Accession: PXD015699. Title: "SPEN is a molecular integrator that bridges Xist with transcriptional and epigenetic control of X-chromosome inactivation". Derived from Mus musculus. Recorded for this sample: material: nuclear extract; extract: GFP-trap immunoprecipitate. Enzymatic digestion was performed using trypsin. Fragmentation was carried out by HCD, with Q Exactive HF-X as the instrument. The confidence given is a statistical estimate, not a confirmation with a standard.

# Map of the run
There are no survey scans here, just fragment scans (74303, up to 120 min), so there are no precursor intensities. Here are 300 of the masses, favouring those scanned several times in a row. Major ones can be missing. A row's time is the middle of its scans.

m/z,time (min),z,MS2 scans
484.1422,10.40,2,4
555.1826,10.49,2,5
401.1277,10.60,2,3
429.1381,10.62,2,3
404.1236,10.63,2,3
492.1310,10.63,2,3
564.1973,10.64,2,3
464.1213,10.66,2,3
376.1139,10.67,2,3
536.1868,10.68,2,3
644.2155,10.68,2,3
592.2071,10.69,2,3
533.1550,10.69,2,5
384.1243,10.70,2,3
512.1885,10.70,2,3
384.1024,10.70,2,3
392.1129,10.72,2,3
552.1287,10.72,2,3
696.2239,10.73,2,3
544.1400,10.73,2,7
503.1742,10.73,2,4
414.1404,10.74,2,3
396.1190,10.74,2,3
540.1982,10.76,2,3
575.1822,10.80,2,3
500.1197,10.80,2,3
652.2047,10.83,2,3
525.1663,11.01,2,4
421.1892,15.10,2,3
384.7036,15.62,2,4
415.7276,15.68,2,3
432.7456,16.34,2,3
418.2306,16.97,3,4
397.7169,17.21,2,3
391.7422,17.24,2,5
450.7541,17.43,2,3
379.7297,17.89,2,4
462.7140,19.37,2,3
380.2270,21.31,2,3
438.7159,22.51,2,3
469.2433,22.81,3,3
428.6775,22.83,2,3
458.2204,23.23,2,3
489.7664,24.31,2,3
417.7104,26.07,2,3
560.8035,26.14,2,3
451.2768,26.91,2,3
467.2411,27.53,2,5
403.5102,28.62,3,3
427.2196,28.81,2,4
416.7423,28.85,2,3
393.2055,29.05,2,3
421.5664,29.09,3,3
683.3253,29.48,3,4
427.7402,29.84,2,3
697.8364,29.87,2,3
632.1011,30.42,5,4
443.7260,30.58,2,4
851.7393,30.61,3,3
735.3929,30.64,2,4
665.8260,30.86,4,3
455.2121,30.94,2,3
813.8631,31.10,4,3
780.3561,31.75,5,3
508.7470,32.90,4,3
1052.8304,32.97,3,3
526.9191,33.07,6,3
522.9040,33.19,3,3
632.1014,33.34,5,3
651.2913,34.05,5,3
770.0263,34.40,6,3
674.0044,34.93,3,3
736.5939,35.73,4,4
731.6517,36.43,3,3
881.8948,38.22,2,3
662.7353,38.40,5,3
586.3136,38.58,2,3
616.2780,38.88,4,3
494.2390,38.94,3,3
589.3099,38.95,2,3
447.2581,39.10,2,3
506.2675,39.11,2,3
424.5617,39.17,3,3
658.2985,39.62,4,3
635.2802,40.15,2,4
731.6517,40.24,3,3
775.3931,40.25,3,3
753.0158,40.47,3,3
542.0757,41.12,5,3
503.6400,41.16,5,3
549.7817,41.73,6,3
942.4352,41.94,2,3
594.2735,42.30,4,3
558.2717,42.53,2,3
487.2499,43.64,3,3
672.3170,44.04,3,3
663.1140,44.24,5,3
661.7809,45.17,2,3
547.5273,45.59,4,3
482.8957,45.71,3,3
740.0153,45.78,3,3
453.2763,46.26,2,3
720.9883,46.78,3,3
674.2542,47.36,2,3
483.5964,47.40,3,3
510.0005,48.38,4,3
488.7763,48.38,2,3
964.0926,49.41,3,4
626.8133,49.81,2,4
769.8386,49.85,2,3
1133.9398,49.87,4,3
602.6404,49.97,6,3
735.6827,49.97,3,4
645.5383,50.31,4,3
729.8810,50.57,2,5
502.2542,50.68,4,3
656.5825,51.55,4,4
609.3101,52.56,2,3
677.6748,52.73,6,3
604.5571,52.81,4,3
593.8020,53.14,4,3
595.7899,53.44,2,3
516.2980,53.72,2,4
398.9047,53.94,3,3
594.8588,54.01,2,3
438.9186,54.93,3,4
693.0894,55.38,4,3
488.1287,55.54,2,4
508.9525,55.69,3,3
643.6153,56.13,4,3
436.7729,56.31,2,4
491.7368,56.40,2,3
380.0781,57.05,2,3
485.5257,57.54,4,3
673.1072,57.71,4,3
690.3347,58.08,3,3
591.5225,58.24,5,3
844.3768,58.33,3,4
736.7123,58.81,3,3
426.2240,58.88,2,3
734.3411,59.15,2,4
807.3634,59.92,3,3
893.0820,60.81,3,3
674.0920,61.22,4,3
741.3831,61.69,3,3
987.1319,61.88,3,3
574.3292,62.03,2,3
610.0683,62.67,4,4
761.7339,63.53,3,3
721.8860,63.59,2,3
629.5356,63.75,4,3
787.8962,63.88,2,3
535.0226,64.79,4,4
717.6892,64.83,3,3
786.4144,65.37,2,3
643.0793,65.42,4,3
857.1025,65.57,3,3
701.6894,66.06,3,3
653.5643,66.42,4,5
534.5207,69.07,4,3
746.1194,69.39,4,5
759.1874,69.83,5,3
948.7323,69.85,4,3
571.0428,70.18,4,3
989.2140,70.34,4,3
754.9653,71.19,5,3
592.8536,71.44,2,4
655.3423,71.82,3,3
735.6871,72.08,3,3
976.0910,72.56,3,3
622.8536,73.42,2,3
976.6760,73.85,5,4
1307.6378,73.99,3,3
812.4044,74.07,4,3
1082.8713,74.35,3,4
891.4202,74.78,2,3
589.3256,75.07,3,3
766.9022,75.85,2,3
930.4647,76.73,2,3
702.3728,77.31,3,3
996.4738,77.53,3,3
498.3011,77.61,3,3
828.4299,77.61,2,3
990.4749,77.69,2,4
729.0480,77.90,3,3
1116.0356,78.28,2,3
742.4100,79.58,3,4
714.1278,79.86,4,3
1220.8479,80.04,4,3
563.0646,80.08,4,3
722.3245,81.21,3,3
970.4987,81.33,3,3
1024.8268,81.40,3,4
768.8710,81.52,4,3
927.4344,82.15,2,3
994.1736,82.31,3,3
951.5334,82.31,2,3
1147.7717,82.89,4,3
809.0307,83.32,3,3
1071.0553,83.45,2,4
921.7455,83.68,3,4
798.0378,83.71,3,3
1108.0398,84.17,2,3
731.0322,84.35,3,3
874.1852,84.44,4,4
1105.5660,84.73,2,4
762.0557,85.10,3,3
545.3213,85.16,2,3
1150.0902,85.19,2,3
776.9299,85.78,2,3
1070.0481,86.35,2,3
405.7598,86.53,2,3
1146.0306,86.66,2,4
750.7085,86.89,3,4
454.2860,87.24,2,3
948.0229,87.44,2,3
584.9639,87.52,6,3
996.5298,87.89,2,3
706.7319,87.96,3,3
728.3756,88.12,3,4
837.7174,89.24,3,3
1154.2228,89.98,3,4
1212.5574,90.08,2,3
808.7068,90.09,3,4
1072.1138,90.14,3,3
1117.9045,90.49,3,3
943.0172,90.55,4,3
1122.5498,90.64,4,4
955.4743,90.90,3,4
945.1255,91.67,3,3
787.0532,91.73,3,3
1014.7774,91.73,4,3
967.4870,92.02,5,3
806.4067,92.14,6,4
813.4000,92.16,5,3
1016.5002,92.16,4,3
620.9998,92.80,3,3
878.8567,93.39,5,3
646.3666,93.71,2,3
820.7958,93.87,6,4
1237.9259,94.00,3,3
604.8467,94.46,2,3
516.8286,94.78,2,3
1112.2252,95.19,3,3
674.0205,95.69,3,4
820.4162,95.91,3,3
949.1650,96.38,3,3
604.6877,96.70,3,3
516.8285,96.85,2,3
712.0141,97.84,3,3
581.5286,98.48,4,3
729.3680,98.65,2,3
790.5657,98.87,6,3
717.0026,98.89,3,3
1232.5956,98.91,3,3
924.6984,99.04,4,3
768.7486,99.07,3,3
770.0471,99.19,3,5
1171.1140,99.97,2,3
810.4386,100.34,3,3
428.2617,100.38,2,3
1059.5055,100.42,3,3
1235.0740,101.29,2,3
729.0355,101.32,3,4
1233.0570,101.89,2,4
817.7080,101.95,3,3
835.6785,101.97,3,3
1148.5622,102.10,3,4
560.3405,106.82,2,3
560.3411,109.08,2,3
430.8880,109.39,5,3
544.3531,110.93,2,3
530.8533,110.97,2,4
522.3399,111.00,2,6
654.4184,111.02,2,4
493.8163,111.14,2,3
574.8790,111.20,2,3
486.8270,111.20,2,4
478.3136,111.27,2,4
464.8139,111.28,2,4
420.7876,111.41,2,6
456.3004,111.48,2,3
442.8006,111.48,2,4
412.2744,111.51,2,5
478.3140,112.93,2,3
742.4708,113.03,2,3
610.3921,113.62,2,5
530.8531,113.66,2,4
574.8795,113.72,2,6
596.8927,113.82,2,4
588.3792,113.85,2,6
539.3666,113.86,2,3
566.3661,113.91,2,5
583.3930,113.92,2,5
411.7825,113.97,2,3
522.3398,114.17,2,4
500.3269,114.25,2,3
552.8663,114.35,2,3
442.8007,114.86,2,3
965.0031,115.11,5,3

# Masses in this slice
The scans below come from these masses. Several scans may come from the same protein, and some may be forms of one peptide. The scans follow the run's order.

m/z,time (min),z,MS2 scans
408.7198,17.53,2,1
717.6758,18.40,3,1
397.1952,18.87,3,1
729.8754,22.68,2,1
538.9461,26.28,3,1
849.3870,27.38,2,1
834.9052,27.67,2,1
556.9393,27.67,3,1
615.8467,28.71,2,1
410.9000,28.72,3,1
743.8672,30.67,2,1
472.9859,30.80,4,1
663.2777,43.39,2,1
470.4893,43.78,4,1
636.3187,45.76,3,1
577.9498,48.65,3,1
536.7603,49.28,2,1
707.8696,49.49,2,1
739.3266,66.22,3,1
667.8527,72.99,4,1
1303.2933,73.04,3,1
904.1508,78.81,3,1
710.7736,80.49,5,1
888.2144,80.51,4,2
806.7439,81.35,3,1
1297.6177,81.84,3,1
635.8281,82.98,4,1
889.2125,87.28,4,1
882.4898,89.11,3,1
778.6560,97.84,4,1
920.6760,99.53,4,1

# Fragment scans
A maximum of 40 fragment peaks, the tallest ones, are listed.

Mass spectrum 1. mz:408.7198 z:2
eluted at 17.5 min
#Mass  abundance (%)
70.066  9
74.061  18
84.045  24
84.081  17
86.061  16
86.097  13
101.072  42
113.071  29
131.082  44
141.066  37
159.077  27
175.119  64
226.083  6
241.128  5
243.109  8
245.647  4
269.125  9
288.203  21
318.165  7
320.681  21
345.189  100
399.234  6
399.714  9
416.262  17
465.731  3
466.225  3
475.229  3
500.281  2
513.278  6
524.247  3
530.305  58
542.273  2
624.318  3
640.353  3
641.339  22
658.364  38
Marked peaks: y1 +R (175.119), y2 +L (288.203), y3 +Q (416.262), y4 +N (530.305), y5 +Q (658.364), b2 +GT (159.077), y3-NH3 (399.234), y4-NH3 (513.278), y5-NH3 (641.339), b2-H2O (141.066), b3-H2O (269.125), a2 (131.082), precursor-H2O++ (399.714), int. QN (243.109), imm(T) (74.061), imm(Q-NH3) (84.045), imm(L/I) (86.097), imm(Q) (101.072)
Putative peptide: GTQNQLR
P(correct): 0.99

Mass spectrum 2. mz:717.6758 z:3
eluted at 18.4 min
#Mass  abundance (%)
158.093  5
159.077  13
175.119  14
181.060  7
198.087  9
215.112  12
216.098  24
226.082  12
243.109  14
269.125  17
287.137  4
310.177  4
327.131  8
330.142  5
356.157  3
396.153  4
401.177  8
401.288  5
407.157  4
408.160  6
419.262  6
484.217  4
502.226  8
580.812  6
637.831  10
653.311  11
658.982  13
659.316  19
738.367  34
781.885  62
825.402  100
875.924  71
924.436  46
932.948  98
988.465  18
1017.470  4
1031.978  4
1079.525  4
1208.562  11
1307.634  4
Marked peaks: y1 +R (175.119), y10++ (580.812), y11++ +N (637.831), y13++ +SN (738.367), y14++ +S (781.885), y15++ +S (825.402), y16++ +T (875.924), y17++ +N (932.948), b2 +AS (159.077), b3 +Q (287.137), b4 +N (401.177), b5 +T (502.226), y1-NH3 (158.093), y17-NH3++ (924.436), y18-NH3++ (988.465), y19-NH3++ (1031.978), b3-H2O (269.125), b5-H2O (484.217), int. SQ-H2O (198.087), int. QN-CO (215.112), int. SQ (216.098), int. QN (243.109), int. SQN (330.142)
Putative peptide: ASQNTSSSNNSTRGTQNQLR
P(correct): 0.90

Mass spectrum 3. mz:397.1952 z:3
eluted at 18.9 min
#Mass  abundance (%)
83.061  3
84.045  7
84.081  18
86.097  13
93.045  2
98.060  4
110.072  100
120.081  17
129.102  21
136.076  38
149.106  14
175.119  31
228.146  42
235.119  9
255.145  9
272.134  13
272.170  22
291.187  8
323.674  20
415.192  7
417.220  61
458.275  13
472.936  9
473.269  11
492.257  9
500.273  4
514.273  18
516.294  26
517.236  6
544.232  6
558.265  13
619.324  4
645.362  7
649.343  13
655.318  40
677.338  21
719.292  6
Marked peaks: y1 +R (175.119), y4++ +ERW (323.674), y7++ +EEE (517.236), b3 +REE (415.192), b4 +E (544.232), y3-NH3 (500.273), imm(E-H2O) (84.045)
Putative peptide: REEEERWR
P(correct): 0.90

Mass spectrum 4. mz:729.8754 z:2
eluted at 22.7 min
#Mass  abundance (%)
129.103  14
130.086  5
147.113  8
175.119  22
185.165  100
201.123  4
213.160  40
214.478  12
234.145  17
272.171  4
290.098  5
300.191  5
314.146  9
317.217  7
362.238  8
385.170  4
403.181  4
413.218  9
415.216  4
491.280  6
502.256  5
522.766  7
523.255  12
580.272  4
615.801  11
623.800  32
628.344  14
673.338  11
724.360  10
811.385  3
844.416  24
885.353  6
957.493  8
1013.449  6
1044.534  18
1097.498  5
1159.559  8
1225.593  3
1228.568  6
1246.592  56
Marked peaks: y1 +K (147.113), y2 +S (234.145), y3 +K (362.238), y4 +E (491.280), y5 +H (628.344), y7 +SE (844.416), y8 +L (957.493), y9 +S (1044.534), y9++ (522.766), y10 +D (1159.559), y10++ (580.272), y11 +S (1246.592), y11++ (623.800), y12++ +V (673.338), b2 +LV (213.160), b3 +S (300.191), b4 +D (415.216), b5 +S (502.256), b10 (1097.498), b11 +K (1225.593), y1-H2O (129.103), y1-NH3 (130.086), y11-H2O (1228.568), a2 (185.165), int. SL (201.123), int. SDS (290.098), int. SDSL (403.181)
Putative peptide: LVSDSLSEHEKSK
P(correct): 0.99

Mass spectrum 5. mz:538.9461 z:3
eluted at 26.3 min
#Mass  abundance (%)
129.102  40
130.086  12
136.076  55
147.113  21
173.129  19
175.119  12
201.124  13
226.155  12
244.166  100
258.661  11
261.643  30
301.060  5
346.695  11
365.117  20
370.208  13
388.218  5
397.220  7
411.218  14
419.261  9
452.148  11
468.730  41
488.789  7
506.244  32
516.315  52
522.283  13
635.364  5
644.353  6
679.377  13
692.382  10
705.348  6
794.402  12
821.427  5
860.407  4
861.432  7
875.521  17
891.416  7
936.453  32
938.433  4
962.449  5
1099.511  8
Marked peaks: y1 +K (147.113), y4 +SGK (419.261), y5 +P (516.315), y5++ (258.661), y6 +Y (679.377), y7 +D (794.402), b4 (522.283), b4++ (261.643), b5 +L (635.364), b6 +G (692.382), b6++ (346.695), b7 +E (821.427), b7++ (411.218), b8 +D (936.453), b8++ (468.730), b9 +Y (1099.511), y1-H2O (129.102), y1-NH3 (130.086), y9-H2O (962.449), int. PSGK (370.208), imm(Y) (136.076)
Putative peptide: HRLDLGEDYPSGKK
P(correct): 0.99

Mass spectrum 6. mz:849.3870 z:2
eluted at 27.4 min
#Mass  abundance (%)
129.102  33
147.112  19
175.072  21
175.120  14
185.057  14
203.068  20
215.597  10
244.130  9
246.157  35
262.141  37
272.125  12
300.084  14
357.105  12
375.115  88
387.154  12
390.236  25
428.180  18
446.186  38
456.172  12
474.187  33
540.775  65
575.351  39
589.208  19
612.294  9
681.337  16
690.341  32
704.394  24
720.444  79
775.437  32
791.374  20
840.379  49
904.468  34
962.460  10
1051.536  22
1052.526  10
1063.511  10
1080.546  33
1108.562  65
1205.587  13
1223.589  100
Marked peaks: y1 +K (147.112), y2 +D (262.141), y3 +K (390.236), y5 +GK (575.351), y6 +E (704.394), y7 +A (775.437), y8 +E (904.468), y9 +F (1051.536), y10 +G (1108.562), y11 +D (1223.589), y11++ (612.294), y13++ +GV (690.341), y15++ +SD (791.374), b2 +DS (203.068), b4 +DG (375.115), b5 +V (474.187), b6 +D (589.208), y1-H2O (129.102), y2-H2O (244.130), y11-H2O (1205.587), y13-H2O++ (681.337), b2-H2O (185.057), b3-H2O (300.084), b4-H2O (357.105), b5-H2O (456.172), a2 (175.072), a5 (446.186), precursor-NH3++ (840.379), int. DGV (272.125), int. DGVD (387.154)
Putative peptide: DSDGVDGFEAEGKKDK picked at isotope +1
P(correct): 0.99

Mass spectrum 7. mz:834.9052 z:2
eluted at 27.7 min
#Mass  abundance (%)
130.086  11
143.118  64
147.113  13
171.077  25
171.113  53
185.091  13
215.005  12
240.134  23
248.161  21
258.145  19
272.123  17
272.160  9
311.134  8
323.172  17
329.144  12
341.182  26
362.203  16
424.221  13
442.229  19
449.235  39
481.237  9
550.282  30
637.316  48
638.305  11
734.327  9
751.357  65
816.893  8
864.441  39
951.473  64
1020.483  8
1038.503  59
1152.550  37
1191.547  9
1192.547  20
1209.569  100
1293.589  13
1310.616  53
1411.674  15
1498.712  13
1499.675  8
Marked peaks: y1 +K (147.113), y2 +T (248.161), y3 +N (362.203), y4 +S (449.235), y5 +T (550.282), y6 +S (637.316), y7 +N (751.357), y8 +L (864.441), y9 +S (951.473), y10 +S (1038.503), y11 +N (1152.550), y12 +G (1209.569), y13 +T (1310.616), y14 +T (1411.674), b2 +GL (171.113), b3 +S (258.145), y1-NH3 (130.086), y7-NH3 (734.327), y12-NH3 (1192.547), y13-NH3 (1293.589), b3-H2O (240.134), b4-H2O (341.182), b5-H2O (442.229), a2 (143.118)
Putative peptide: GLSTTGNSSLNSTSNTK
P(correct): 0.99

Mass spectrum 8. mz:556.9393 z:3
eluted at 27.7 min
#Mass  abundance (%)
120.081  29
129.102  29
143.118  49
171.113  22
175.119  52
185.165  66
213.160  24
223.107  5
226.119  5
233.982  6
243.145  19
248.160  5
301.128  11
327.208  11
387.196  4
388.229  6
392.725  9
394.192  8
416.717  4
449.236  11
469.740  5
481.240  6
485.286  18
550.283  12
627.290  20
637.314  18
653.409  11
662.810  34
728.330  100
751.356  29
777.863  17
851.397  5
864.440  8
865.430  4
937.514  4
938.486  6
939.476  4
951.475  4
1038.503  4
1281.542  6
The same neutral mass as scan 7, in a different charge state and at about the same time. The peaks in common include scan 7's y2, y4, y5, y6, y7, y8, y9 and y10.
Marked peaks: y2 +TK (248.160), y4 +SN (449.236), y5 +T (550.283), y6 +S (637.314), y7 +N (751.356), y8 +L (864.440), y9 +S (951.475), y10 +S (1038.503), b2 +GL (171.113), y1-H2O (129.102), a2 (143.118)
Putative peptide: GLSTTGNSSLNSTSNTK
P(correct): 0.99

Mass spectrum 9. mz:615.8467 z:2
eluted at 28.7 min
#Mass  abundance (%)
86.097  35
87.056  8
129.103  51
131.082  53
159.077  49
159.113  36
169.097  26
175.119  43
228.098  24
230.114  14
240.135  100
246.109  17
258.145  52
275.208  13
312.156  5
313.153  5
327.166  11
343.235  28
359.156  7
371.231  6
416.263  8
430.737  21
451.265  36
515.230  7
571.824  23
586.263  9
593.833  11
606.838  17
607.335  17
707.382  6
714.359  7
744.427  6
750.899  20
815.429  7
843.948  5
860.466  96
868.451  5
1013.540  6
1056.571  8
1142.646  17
Marked peaks: y2 +KK (275.208), y8 (860.466), y8++ (430.737), b3 +VSA (258.145), b4 +I (371.231), y1-H2O (129.103), b2-H2O (169.097), b3-H2O (240.135), a2 (159.113), a4 (343.235), precursor-H2O++ (606.838), precursor-NH3++ (607.335), int. SA-CO (131.082), int. SA (159.077), int. PTN (313.153), int. PTNMA (515.230), int. PTNMAA (586.263), imm(L/I) (86.097), imm(N) (87.056)
Putative peptide: VSAIPTNMAAKK
P(correct): 0.90

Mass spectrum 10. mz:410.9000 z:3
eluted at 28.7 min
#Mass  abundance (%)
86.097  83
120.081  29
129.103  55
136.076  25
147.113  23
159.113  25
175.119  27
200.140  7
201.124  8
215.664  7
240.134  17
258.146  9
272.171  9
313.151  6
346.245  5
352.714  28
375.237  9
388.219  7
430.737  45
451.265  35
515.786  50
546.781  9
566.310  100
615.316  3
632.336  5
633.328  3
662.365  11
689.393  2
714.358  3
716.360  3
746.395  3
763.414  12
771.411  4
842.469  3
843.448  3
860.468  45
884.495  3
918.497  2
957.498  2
The same neutral mass as scan 9, in a different charge state and at about the same time. Recurring here: that scan's b3, y8 and y8++.
Marked peaks: y1 +K (147.113), y3 +AK (346.245), y6 +NMA (662.365), y7 +T (763.414), y8 +P (860.468), y8++ (430.737), y11++ +SAI (566.310), b3 +VSA (258.146), y1-H2O (129.103), y8-NH3 (843.448), b3-H2O (240.134), a2 (159.113), int. AK (200.140), int. PTN (313.151), imm(L/I) (86.097)
Putative peptide: VSAIPTNMAAKK
P(correct): 0.99

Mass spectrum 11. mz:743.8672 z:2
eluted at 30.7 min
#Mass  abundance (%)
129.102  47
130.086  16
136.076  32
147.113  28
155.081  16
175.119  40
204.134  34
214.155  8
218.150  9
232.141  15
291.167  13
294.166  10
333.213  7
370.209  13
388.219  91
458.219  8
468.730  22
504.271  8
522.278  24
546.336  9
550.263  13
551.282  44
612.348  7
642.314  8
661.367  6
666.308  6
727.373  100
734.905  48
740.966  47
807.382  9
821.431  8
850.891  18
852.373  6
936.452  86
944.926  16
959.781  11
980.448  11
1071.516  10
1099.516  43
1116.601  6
Relative to scan 5, this peptide measures about 128.10 Da lighter. Recurring here: that scan's b4, b7, b8, b8++, b9 and y1. Moved by the same mass: that scan's y4 to 291.167 (y3 here), y5 to 388.219 (y4 here), y6 to 551.282 (y5 here), y7 to 666.308 (y6 here).
Marked peaks: y1 +K (147.113), y2 +G (204.134), y3 +S (291.167), y4 +P (388.219), y5 +Y (551.282), y6 +D (666.308), y8 +GE (852.373), b2 +HR (294.166), b4 +LD (522.278), b7 +LGE (821.431), b8 +D (936.452), b8++ (468.730), b9 +Y (1099.516), b9++ (550.263), y1-H2O (129.102), y1-NH3 (130.086), y4-H2O (370.209), b4-H2O (504.271), a9 (1071.516), imm(Y) (136.076)
Putative peptide: HRLDLGEDYPSGK
P(correct): 0.99

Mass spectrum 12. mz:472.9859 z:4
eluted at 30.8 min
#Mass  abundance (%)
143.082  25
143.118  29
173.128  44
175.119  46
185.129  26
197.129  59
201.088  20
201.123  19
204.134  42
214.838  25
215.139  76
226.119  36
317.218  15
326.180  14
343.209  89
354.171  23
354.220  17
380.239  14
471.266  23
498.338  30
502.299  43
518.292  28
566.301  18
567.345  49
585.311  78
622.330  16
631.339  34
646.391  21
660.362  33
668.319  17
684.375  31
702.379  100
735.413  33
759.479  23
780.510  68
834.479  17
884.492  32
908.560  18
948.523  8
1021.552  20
Marked peaks: y9++ (566.301), b2 +IS (201.123), a2 (173.128)
Putative peptide: ISCAGPQTYKEHLEGQK
P(correct): 0.60
Probable second peptide in the scan: VGIQHSLVNQPAR (3+), giving y1 (175.119), y3 (343.209), y4 (471.266), y5 (585.311), b6 (622.330), y6 (684.375), b7 (735.413), b8 (834.479), y8 (884.492), b9 (948.523), y9 (1021.552)

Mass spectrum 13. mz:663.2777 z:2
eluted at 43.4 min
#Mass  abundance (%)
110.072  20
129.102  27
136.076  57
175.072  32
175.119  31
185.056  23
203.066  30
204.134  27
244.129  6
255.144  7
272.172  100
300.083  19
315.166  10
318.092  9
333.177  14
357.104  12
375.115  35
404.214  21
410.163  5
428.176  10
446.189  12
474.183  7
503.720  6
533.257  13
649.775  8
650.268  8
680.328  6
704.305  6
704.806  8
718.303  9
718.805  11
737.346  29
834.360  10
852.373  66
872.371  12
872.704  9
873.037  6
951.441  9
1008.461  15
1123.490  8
Marked peaks: y2 +GK (204.134), y3 +E (333.177), y4 +A (404.214), y5 +E (533.257), y6 +F (680.328), y7 +G (737.346), y8 +D (852.373), y9 +V (951.441), y10 +G (1008.461), y11 +D (1123.490), b2 +DS (203.066), b3 +D (318.092), b4 +G (375.115), b5 +V (474.183), y1-H2O (129.102), y3-H2O (315.166), y8-H2O (834.360), b2-H2O (185.056), b3-H2O (300.083), b4-H2O (357.104), a2 (175.072), a5 (446.189)
Putative peptide: DSDGVDGFEAEGK
P(correct): 0.99

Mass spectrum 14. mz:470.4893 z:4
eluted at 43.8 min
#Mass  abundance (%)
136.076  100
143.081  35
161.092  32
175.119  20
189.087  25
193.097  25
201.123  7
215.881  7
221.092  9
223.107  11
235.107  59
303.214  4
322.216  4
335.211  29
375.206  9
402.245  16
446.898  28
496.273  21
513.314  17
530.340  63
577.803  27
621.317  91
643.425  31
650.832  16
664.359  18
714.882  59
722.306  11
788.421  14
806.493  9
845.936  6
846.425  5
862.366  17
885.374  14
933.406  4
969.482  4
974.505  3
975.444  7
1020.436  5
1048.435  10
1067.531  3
Marked peaks: y2 +RK (303.214), y4 +NI (530.340), y5 +I (643.425), y5++ (322.216), y6 +Y (806.493), y10++ (664.359), y11++ +T (714.882), y12++ +F (788.421), y13++ +D (845.936), b2 +ST (189.087), y4-NH3 (513.314), a2 (161.092), imm(Y) (136.076)
Putative peptide: STDFTSRDYYINIRK
P(correct): 0.99

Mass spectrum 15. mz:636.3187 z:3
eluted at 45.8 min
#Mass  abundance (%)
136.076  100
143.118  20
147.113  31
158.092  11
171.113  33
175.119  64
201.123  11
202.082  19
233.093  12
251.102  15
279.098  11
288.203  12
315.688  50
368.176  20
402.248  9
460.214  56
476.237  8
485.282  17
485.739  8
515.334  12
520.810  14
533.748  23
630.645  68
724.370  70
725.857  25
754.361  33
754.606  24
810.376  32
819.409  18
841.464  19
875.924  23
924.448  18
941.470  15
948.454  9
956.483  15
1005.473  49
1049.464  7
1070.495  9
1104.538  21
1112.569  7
Marked peaks: y1 +R (175.119), y2 +I (288.203), y3 +N (402.248), y4 +I (515.334), y6 +YY (841.464), y7 +D (956.483), y11++ (724.370), y14++ +STD (875.924), b4 (460.214), b8++ (476.237), b9++ +D (533.748), b13++ (810.376), y1-NH3 (158.092), b9-NH3 (1049.464), precursor-NH3+++ (630.645), int. DY-CO (251.102), int. DY (279.098), imm(Y) (136.076)
Putative peptide: RSTDFTSRDYYINIR
P(correct): 0.99

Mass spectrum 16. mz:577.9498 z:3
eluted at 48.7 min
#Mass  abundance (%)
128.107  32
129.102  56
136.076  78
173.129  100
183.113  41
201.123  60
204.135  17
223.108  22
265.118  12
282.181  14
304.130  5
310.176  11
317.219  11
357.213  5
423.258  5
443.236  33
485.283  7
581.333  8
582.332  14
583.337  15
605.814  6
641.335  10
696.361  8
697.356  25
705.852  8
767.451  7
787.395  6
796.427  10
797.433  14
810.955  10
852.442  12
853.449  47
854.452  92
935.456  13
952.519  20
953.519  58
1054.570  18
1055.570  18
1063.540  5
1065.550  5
Marked peaks: y2 +GK (204.135), y3 +L (317.219), y8 (935.456), y9 +K (1063.540), y10++ +F (605.814), y11++ +A (641.335), y12++ +E (705.852), y13++ +Y (787.395), y1-H2O (129.102), b3-H2O (304.130), imm(Y) (136.076)
Putative peptide: ASYEAFKNNDFQLGK
P(correct): 0.99

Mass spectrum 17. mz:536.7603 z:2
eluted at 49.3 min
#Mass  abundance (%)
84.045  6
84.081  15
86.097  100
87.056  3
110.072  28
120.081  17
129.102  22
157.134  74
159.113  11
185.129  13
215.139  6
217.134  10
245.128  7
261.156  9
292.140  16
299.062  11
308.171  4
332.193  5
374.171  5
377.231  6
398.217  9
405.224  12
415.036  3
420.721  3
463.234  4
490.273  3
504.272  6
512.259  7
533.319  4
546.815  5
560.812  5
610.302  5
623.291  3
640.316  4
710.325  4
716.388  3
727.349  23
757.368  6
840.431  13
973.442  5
Marked peaks: y3 +NAK (332.193), y4 +M (463.234), y5 +F (610.302), y6 +F (757.368), y8 +SE (973.442), y1-H2O (129.102), a2 (159.113), imm(E-H2O) (84.045), imm(K-NH3) (84.081), imm(N) (87.056), imm(F) (120.081)
Putative peptide: VSEFFMNAK
P(correct): 0.90

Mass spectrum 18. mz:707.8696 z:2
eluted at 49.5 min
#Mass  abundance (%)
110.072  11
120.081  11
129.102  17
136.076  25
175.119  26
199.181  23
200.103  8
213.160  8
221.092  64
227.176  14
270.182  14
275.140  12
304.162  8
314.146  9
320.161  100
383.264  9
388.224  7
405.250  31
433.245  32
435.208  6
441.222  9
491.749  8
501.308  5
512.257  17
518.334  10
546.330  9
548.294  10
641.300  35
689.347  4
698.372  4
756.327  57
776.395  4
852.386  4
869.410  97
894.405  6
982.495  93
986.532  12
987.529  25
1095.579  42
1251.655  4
Marked peaks: y1 +R (175.119), y2 +E (304.162), y3 +H (441.222), y4 +A (512.257), y5 +E (641.300), y6 +D (756.327), y7 +L (869.410), y7++ (435.208), y8 +I (982.495), y8++ (491.749), y9 +I (1095.579), y9++ (548.294), b2 +YG (221.092), b3 +V (320.161), b4 +I (433.245), b5 +I (546.330), y7-NH3 (852.386), a4 (405.250), a5 (518.334), int. II-CO (199.181), int. VI (213.160), int. II (227.176), int. GVI (270.182), int. GVII (383.264), imm(H) (110.072), imm(Y) (136.076)
Putative peptide: YGVIILDEAHER
P(correct): 0.99

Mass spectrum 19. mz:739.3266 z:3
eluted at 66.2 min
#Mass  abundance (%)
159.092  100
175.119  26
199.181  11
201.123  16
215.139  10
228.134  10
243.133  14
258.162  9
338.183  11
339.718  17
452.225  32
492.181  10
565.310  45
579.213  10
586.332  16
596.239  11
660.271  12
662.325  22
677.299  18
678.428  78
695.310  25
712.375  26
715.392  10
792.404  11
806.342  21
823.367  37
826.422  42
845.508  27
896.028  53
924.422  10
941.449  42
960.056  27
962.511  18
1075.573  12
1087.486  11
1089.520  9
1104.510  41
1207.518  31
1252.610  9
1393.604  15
Marked peaks: y1 +R (175.119), y2 +Y (338.183), y3 +N (452.225), y4 +I (565.310), y5 +F (712.375), y6 +N (826.422), y7 +D (941.449), y8 +Y (1104.510), y9 +C (1207.518), y10 +W (1393.604), b5 (596.239), b6 +V (695.310), b7 +Q (823.367), y7-NH3 (924.422), y8-NH3 (1087.486), b4-NH3 (492.181), b5-NH3 (579.213), b6-H2O (677.299), b7-NH3 (806.342), int. VQ (228.134), imm(W) (159.092)
Putative peptide: QNHESVQWCYDNFINYR
P(correct): 0.99

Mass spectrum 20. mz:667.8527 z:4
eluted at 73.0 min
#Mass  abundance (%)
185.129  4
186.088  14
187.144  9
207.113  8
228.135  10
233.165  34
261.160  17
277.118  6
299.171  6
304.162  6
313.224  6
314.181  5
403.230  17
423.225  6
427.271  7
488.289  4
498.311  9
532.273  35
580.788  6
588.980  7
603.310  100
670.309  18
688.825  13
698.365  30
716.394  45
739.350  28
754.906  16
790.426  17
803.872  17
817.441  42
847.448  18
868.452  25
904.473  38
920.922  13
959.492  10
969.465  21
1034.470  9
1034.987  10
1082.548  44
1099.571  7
Marked peaks: y2 +ER (304.162), y3 +V (403.230), y4 +E (532.273), y5 +A (603.310), y6 +L (716.394), y7 +T (817.441), y8 +S (904.473), b11 (969.465), b12 +I (1082.548), b15++ +KNA (698.365), b16++ +I (754.906), b17++ +A (790.426), b18++ +N (847.448), b19+++ +A (588.980), int. AI (185.129), int. NA (186.088), int. NAI (299.171), int. AIK (313.224), int. KNA (314.181)
Putative peptide: KGGPSAGDVEAIKNAIANASTLAEVER
P(correct): 0.99

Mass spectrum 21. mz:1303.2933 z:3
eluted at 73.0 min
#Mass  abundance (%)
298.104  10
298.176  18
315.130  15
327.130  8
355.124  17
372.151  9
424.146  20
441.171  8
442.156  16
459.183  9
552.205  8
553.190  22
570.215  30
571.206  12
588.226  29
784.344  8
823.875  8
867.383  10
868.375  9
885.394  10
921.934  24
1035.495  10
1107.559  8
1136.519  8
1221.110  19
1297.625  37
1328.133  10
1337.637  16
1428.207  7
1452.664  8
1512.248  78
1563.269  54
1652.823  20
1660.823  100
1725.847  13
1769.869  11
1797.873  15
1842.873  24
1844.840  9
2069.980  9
Marked peaks: y11 (1337.637), y12 +D (1452.664), y14++ +GH (823.875), y16 +PV (1842.873), y16++ (921.934), y18 +VQ (2069.980), y18++ (1035.495), y20++ +SD (1136.519), y24++ (1328.133), y26++ +SL (1428.207), y28++ +PA (1512.248), y31++ +PVT (1660.823), b3 +QDA (315.130), b4 +G (372.151), b5 +S (459.183), b6 +E (588.226), b8 +PV (784.344), b9 +T (885.394), b3-NH3 (298.104), b4-NH3 (355.124), b5-H2O (441.171), b5-NH3 (442.156), b6-H2O (570.215), b6-NH3 (571.206), b9-H2O (867.383), b9-NH3 (868.375), precursor-NH3+++ (1297.625), int. PVT (298.176)
Putative peptide: QDAGSEPVTPASLAALQSDVQPVGHDYVEEVRNDEGK
P(correct): 0.90

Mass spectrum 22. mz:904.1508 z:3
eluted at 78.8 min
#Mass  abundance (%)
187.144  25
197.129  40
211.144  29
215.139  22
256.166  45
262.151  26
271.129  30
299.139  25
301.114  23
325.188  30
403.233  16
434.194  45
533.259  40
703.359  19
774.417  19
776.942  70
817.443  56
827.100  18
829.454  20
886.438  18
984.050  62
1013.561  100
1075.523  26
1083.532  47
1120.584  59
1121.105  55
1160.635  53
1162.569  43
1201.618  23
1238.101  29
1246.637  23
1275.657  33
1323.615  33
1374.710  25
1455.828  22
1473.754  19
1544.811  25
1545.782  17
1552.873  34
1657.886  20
Marked peaks: y6 (774.417), y10 (1246.637), y11 +Q (1374.710), y12 +V (1473.754), y13 +A (1544.811), y14 +L (1657.886), y14++ (829.454), y17++ +PLV (984.050), y20++ +GTD (1120.584), b2 +IT (215.139), b2-H2O (197.129), b3-H2O (325.188), a2 (187.144)
Putative peptide: ITQQGTDPLVLAVQSKEQAEQWLK
P(correct): 0.90

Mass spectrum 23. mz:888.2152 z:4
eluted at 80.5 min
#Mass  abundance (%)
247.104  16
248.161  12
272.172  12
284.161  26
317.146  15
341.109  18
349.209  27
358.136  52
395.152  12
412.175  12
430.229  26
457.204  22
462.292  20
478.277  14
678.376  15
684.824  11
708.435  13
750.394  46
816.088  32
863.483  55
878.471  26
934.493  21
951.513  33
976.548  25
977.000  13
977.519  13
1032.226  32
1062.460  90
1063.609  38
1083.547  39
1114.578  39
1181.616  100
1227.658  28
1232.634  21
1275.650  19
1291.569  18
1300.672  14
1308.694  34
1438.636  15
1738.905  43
Marked peaks: y2 +TK (248.161), y3 +T (349.209), y4 +L (462.292), y6 +FV (708.435), y8 +NE (951.513), y9 +Y (1114.578), y10 +L (1227.658), y14 (1738.905), y22++ (1308.694), b3 +DNQ (358.136), b4 +V (457.204), y8-NH3 (934.493), b3-NH3 (341.109), b12-H2O (1300.672), int. VQLH (478.277)
Putative peptide: DNQVVQLHPSTVLDHKPEWVLYNEFVLTTK
P(correct): 0.90

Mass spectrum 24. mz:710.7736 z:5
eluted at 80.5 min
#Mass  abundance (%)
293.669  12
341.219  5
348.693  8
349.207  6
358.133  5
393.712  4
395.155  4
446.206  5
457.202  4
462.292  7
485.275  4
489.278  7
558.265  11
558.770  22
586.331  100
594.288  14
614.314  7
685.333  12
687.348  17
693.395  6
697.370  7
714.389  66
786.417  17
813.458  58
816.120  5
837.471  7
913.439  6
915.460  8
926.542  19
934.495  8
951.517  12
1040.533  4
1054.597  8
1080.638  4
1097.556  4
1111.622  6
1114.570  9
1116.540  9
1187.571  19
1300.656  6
Same neutral mass as scan 23, in a different charge state and at about the same time. The peaks in common include scan 23's b3, b4, y3, y4, y8 and y9.
Marked peaks: y3 +TTK (349.207), y4 +L (462.292), y7 +EFV (837.471), y8 +N (951.517), y9 +Y (1114.570), b3 +DNQ (358.133), b4 +V (457.202), y8-NH3 (934.495), y9-NH3 (1097.556), b12-H2O (1300.656)
Putative peptide: DNQVVQLHPSTVLDHKPEWVLYNEFVLTTK
P(correct): 0.60

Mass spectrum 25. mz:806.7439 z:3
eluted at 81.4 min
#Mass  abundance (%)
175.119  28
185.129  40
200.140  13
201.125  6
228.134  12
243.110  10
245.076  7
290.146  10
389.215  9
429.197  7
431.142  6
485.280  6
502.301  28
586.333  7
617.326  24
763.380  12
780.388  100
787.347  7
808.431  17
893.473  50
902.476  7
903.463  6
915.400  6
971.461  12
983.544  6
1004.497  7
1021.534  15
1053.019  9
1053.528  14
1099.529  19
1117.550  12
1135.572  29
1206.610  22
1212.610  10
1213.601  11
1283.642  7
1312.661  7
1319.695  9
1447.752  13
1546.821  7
Marked peaks: y1 +R (175.119), y2 +D (290.146), y3 +V (389.215), y4 +L (502.301), y5 +D (617.326), y6 +Y (780.388), y7 +I (893.473), y8 +Q (1021.534), y9 +N (1135.572), y10 +A (1206.610), y11 +L (1319.695), y12 +Q (1447.752), y13 +V (1546.821), y15++ +EK (902.476), y18++ +DAD (1053.019), y19++ +E (1117.550), b2 +AL (185.129), b4 +ED (429.197), b9 (971.461), b10 +Q (1099.529), b11 +L (1212.610), b12 +A (1283.642), b14++ +NQ (763.380), y8-NH3 (1004.497), int. VQ-CO (200.140), int. VQ (228.134), int. NQ (243.110), int. ED (245.076), int. EDAD (431.142), y18++ M+1 (1053.528)
Putative peptide: ALEDADEKVQLANQIYDLVDR
P(correct): 0.99

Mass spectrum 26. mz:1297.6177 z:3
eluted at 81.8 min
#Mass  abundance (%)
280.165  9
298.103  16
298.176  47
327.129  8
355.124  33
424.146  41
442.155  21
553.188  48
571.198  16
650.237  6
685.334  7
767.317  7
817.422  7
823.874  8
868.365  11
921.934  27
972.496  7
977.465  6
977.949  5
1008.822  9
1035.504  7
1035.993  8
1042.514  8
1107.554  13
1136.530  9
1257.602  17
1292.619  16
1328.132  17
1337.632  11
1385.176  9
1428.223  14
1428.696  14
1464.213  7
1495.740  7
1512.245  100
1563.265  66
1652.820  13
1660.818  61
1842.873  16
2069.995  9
Against scan 21, this peptide measures about 17.03 Da lighter. The peaks in common include scan 21's y16, y16++, y18, y18++, y20++, y24++, y28++ and y31++. Moved by the same mass: that scan's b3 to 298.103, b4 to 355.124, b5 to 442.155, b6 to 571.198, b8 to 767.317.
Marked peaks: y7 (817.422), y11 (1337.632), y14++ +GHD (823.874), y16 +PV (1842.873), y16++ (921.934), y18 +VQ (2069.995), y18++ (1035.504), y20++ +SD (1136.530), y23++ +ALQ (1292.619), y24++ +A (1328.132), y28++ (1512.245), y31++ +PVT (1660.818), b3 +[Gln->pyro-Glu]-QDA (298.103), b4 +G (355.124), b5 +S (442.155), b6 +E (571.198), b8 +PV (767.317), b9 +T (868.365), b5-H2O (424.146), b6-H2O (553.188), b7-H2O (650.237), a4 (327.129), int. PVT-H2O (280.165), int. PVT (298.176)
Putative peptide: [Gln->pyro-Glu]-QDAGSEPVTPASLAALQSDVQPVGHDYVEEVRNDEGK
P(correct): 0.90

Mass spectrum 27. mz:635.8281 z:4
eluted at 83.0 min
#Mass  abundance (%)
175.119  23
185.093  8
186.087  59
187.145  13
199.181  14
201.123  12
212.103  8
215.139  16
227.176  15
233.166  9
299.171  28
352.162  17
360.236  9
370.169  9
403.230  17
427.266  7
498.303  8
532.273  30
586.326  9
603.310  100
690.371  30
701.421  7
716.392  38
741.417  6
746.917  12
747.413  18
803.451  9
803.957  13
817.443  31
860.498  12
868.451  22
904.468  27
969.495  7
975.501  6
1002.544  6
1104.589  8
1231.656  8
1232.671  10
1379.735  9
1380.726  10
Compared with scan 20, the neutral mass is about 128.10 Da lighter. The peaks in common include scan 20's y3, y4, y5, y6, y7 and y8.
Marked peaks: y1 +R (175.119), y3 +VE (403.230), y4 +E (532.273), y5 +A (603.310), y6 +L (716.392), y7 +T (817.443), y8 +S (904.468), y9 +A (975.501), b3 +GGP (212.103), b5 +SA (370.169), b15 (1380.726), b21++ (969.495), b5-H2O (352.162), int. PS (185.093), int. NA (186.087), int. TL-CO (187.145), int. TL (215.139), int. NAI (299.171), int. AIKN (427.266)
Putative peptide: GGPSAGDVEAIKNAIANASTLAEVER
P(correct): 0.90

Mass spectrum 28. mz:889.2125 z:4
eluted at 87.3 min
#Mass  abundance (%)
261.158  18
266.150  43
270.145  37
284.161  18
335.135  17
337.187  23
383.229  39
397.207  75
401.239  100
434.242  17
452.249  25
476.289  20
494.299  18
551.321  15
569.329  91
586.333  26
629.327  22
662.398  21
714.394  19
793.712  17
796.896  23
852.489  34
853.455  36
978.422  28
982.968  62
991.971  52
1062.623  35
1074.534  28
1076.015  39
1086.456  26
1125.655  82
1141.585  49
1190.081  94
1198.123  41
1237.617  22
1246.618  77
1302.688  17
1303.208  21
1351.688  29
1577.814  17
Marked peaks: y4 (401.239), y6 +PA (569.329), y9 +PSV (852.489), y11 +PL (1062.623), b17++ (991.971), b19++ +PA (1076.015), b21++ +LD (1190.081), b21+++ (793.712), b22++ +L (1246.618), b24++ +PL (1351.688), b32+++ (1141.585), y4-H2O (383.229), y6-H2O (551.321), b13-H2O++ (796.896), b17-H2O++ (982.968), b22-H2O++ (1237.617), b24-H3PO4++ (1302.688), int. PAP (266.150), int. TPA (270.145), int. PSV (284.161), int. PAPA (337.187), int. PALD (397.207), int. PSVPA (452.249), int. PLPSV (494.299)
Putative peptide: LEQLDHRKPS[Phospho]PTQAAETPALDLPLPSVPAPATL
P(correct): 0.55
Close rivals: LEQLDHRKPSPTQAAET[Phospho]PALDLPLPSVPAPATL [0.15]; LEQLDHRKPSPT[Phospho]QAAETPALDLPLPSVPAPATL [0.05]
The fragments leave the site open.

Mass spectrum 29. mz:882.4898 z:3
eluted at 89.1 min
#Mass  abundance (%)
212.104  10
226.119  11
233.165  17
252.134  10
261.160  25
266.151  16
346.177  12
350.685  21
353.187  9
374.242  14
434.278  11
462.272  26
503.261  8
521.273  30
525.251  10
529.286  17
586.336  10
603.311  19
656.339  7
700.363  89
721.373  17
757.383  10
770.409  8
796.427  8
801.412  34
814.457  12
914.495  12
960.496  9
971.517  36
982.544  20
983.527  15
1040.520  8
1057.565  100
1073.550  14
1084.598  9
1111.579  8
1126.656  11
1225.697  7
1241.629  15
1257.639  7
Marked peaks: y10 (960.496), y11 +P (1057.565), y11++ (529.286), b2 +LF (261.160), b3 +L (374.242), b11 (1126.656), b12 +V (1225.697), y11-NH3 (1040.520), y22-NH3++ (1084.598), a2 (233.165)
Putative peptide: LFLSPLTPSAVVYTVPNSGQTVGAVK
P(correct): 0.60

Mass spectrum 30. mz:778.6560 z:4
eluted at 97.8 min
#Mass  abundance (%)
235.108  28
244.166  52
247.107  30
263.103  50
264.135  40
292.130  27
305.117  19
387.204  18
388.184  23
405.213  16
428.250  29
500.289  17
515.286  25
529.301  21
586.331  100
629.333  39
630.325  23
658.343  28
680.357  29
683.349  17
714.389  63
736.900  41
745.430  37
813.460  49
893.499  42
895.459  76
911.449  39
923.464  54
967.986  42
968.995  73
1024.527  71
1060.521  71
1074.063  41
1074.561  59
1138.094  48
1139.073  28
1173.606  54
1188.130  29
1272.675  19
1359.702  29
Marked peaks: y2 +PK (244.166), y4 +PS (428.250), y5 +S (515.286), y8 +NFF (923.464), y9 +H (1060.521), y10 +L (1173.606), y11 +V (1272.675), y12 +S (1359.702), y12++ (680.357), y13++ +L (736.900), y16++ +STE (895.459), y17++ +F (968.995), b2 +QY (292.130), b3 +I (405.213), b3-H2O (387.204), b3-NH3 (388.184), b4-H2O (500.289), b5-H2O (629.333), a2 (264.135), int. FS (235.108)
Putative peptide: QYILEKESALFSTELSVLHNFFSPSPK
P(correct): 0.99

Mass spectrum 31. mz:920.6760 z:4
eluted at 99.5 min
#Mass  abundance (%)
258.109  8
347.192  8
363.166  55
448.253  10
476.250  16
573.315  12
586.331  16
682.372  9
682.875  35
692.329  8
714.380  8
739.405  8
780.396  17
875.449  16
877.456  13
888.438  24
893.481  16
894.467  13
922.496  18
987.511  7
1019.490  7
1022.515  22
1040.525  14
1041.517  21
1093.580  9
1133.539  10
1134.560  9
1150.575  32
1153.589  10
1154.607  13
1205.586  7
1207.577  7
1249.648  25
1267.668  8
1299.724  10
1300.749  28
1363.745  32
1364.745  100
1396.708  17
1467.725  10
Marked peaks: y5 (573.315), y7 +WE (888.438), y8 +V (987.511), y9 +F (1134.560)
Putative peptide: HAQGGMWYGVDINNENIADNFQAFVWEPAMVR
P(correct): 0.60

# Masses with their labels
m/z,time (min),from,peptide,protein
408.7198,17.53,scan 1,GTQNQLR,Zfr
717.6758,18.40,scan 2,ASQNTSSSNNSTRGTQNQLR,Zfr
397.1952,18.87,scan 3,REEEERWR,Zfr
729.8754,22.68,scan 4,LVSDSLSEHEKSK,Zfr
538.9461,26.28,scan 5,HRLDLGEDYPSGKK,Dhx15
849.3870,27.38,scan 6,DSDGVDGFEAEGKKDK picked at isotope +1,Zfr
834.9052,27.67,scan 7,GLSTTGNSSLNSTSNTK,Zfr
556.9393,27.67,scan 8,GLSTTGNSSLNSTSNTK,Zfr
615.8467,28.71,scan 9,VSAIPTNMAAKK,Zfr
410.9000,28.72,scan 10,VSAIPTNMAAKK,Zfr
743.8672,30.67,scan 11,HRLDLGEDYPSGK,Dhx15
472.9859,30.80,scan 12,ISCAGPQTYKEHLEGQK (uncertain),"Zfr, if the peptide is right"
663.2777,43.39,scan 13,DSDGVDGFEAEGK,Zfr
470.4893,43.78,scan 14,STDFTSRDYYINIRK,Dhx15
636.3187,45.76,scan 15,RSTDFTSRDYYINIR,Dhx15
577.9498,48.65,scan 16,ASYEAFKNNDFQLGK,Ing3
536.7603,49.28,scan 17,VSEFFMNAK,Ing3
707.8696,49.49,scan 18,YGVIILDEAHER,Dhx15
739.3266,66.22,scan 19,QNHESVQWCYDNFINYR,Dhx15
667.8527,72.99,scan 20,KGGPSAGDVEAIKNAIANASTLAEVER,Snrpa1
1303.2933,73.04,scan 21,QDAGSEPVTPASLAALQSDVQPVGHDYVEEVRNDEGK,Zfr
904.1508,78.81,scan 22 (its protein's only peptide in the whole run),ITQQGTDPLVLAVQSKEQAEQWLK,Afap1 (rests on one peptide)
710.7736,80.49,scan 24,DNQVVQLHPSTVLDHKPEWVLYNEFVLTTK (uncertain),"Dhx15, if the peptide is right"
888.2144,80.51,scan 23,DNQVVQLHPSTVLDHKPEWVLYNEFVLTTK,Dhx15
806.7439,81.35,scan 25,ALEDADEKVQLANQIYDLVDR,Ing3
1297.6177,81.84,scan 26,[Gln->pyro-Glu]-QDAGSEPVTPASLAALQSDVQPVGHDYVEEVRNDEGK,Zfr
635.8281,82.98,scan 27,GGPSAGDVEAIKNAIANASTLAEVER,Snrpa1
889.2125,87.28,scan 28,LEQLDHRKPS[Phospho]PTQAAETPALDLPLPSVPAPATL (uncertain),"Nelfb, if the peptide is right"
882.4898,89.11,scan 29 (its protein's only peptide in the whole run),LFLSPLTPSAVVYTVPNSGQTVGAVK (uncertain),"Six4, if the peptide is right (rests on one peptide)"
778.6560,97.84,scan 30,QYILEKESALFSTELSVLHNFFSPSPK,Nelfb
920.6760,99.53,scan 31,HAQGGMWYGVDINNENIADNFQAFVWEPAMVR (uncertain),"Cct7, if the peptide is right"

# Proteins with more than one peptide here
- Scans 1, 2, 3, 4, 6, 7, 8, 9, 10, 13, 21 and 26: 9 peptides of Zinc finger RNA-binding protein (Zfr, O88532). These scans cover residues 364-383, 468-496, 542-578, 649-656, 757-769 and 1053-1068 of its 1074 residues. Scan 12 may belong here too.
- Scans 5, 11, 14, 15, 18, 19 and 23: 7 peptides of ATP-dependent RNA helicase DHX15 (Dhx15, O35286). These scans cover residues 5-18, 254-265, 636-652, 676-691 and 715-744 of its 795 residues. Scan 24 may belong here too.
- Scans 16, 17 and 25: 3 peptides of Inhibitor of growth protein 3 (Ing3, Q8VEK6). These scans cover residues 43-51, 72-92 and 250-264 of its 421 residues.
- Scans 20 and 27: 2 peptides of U2 small nuclear ribonucleoprotein A' (Snrpa1, P57784). These scans cover residues 193-219 of its 255 residues.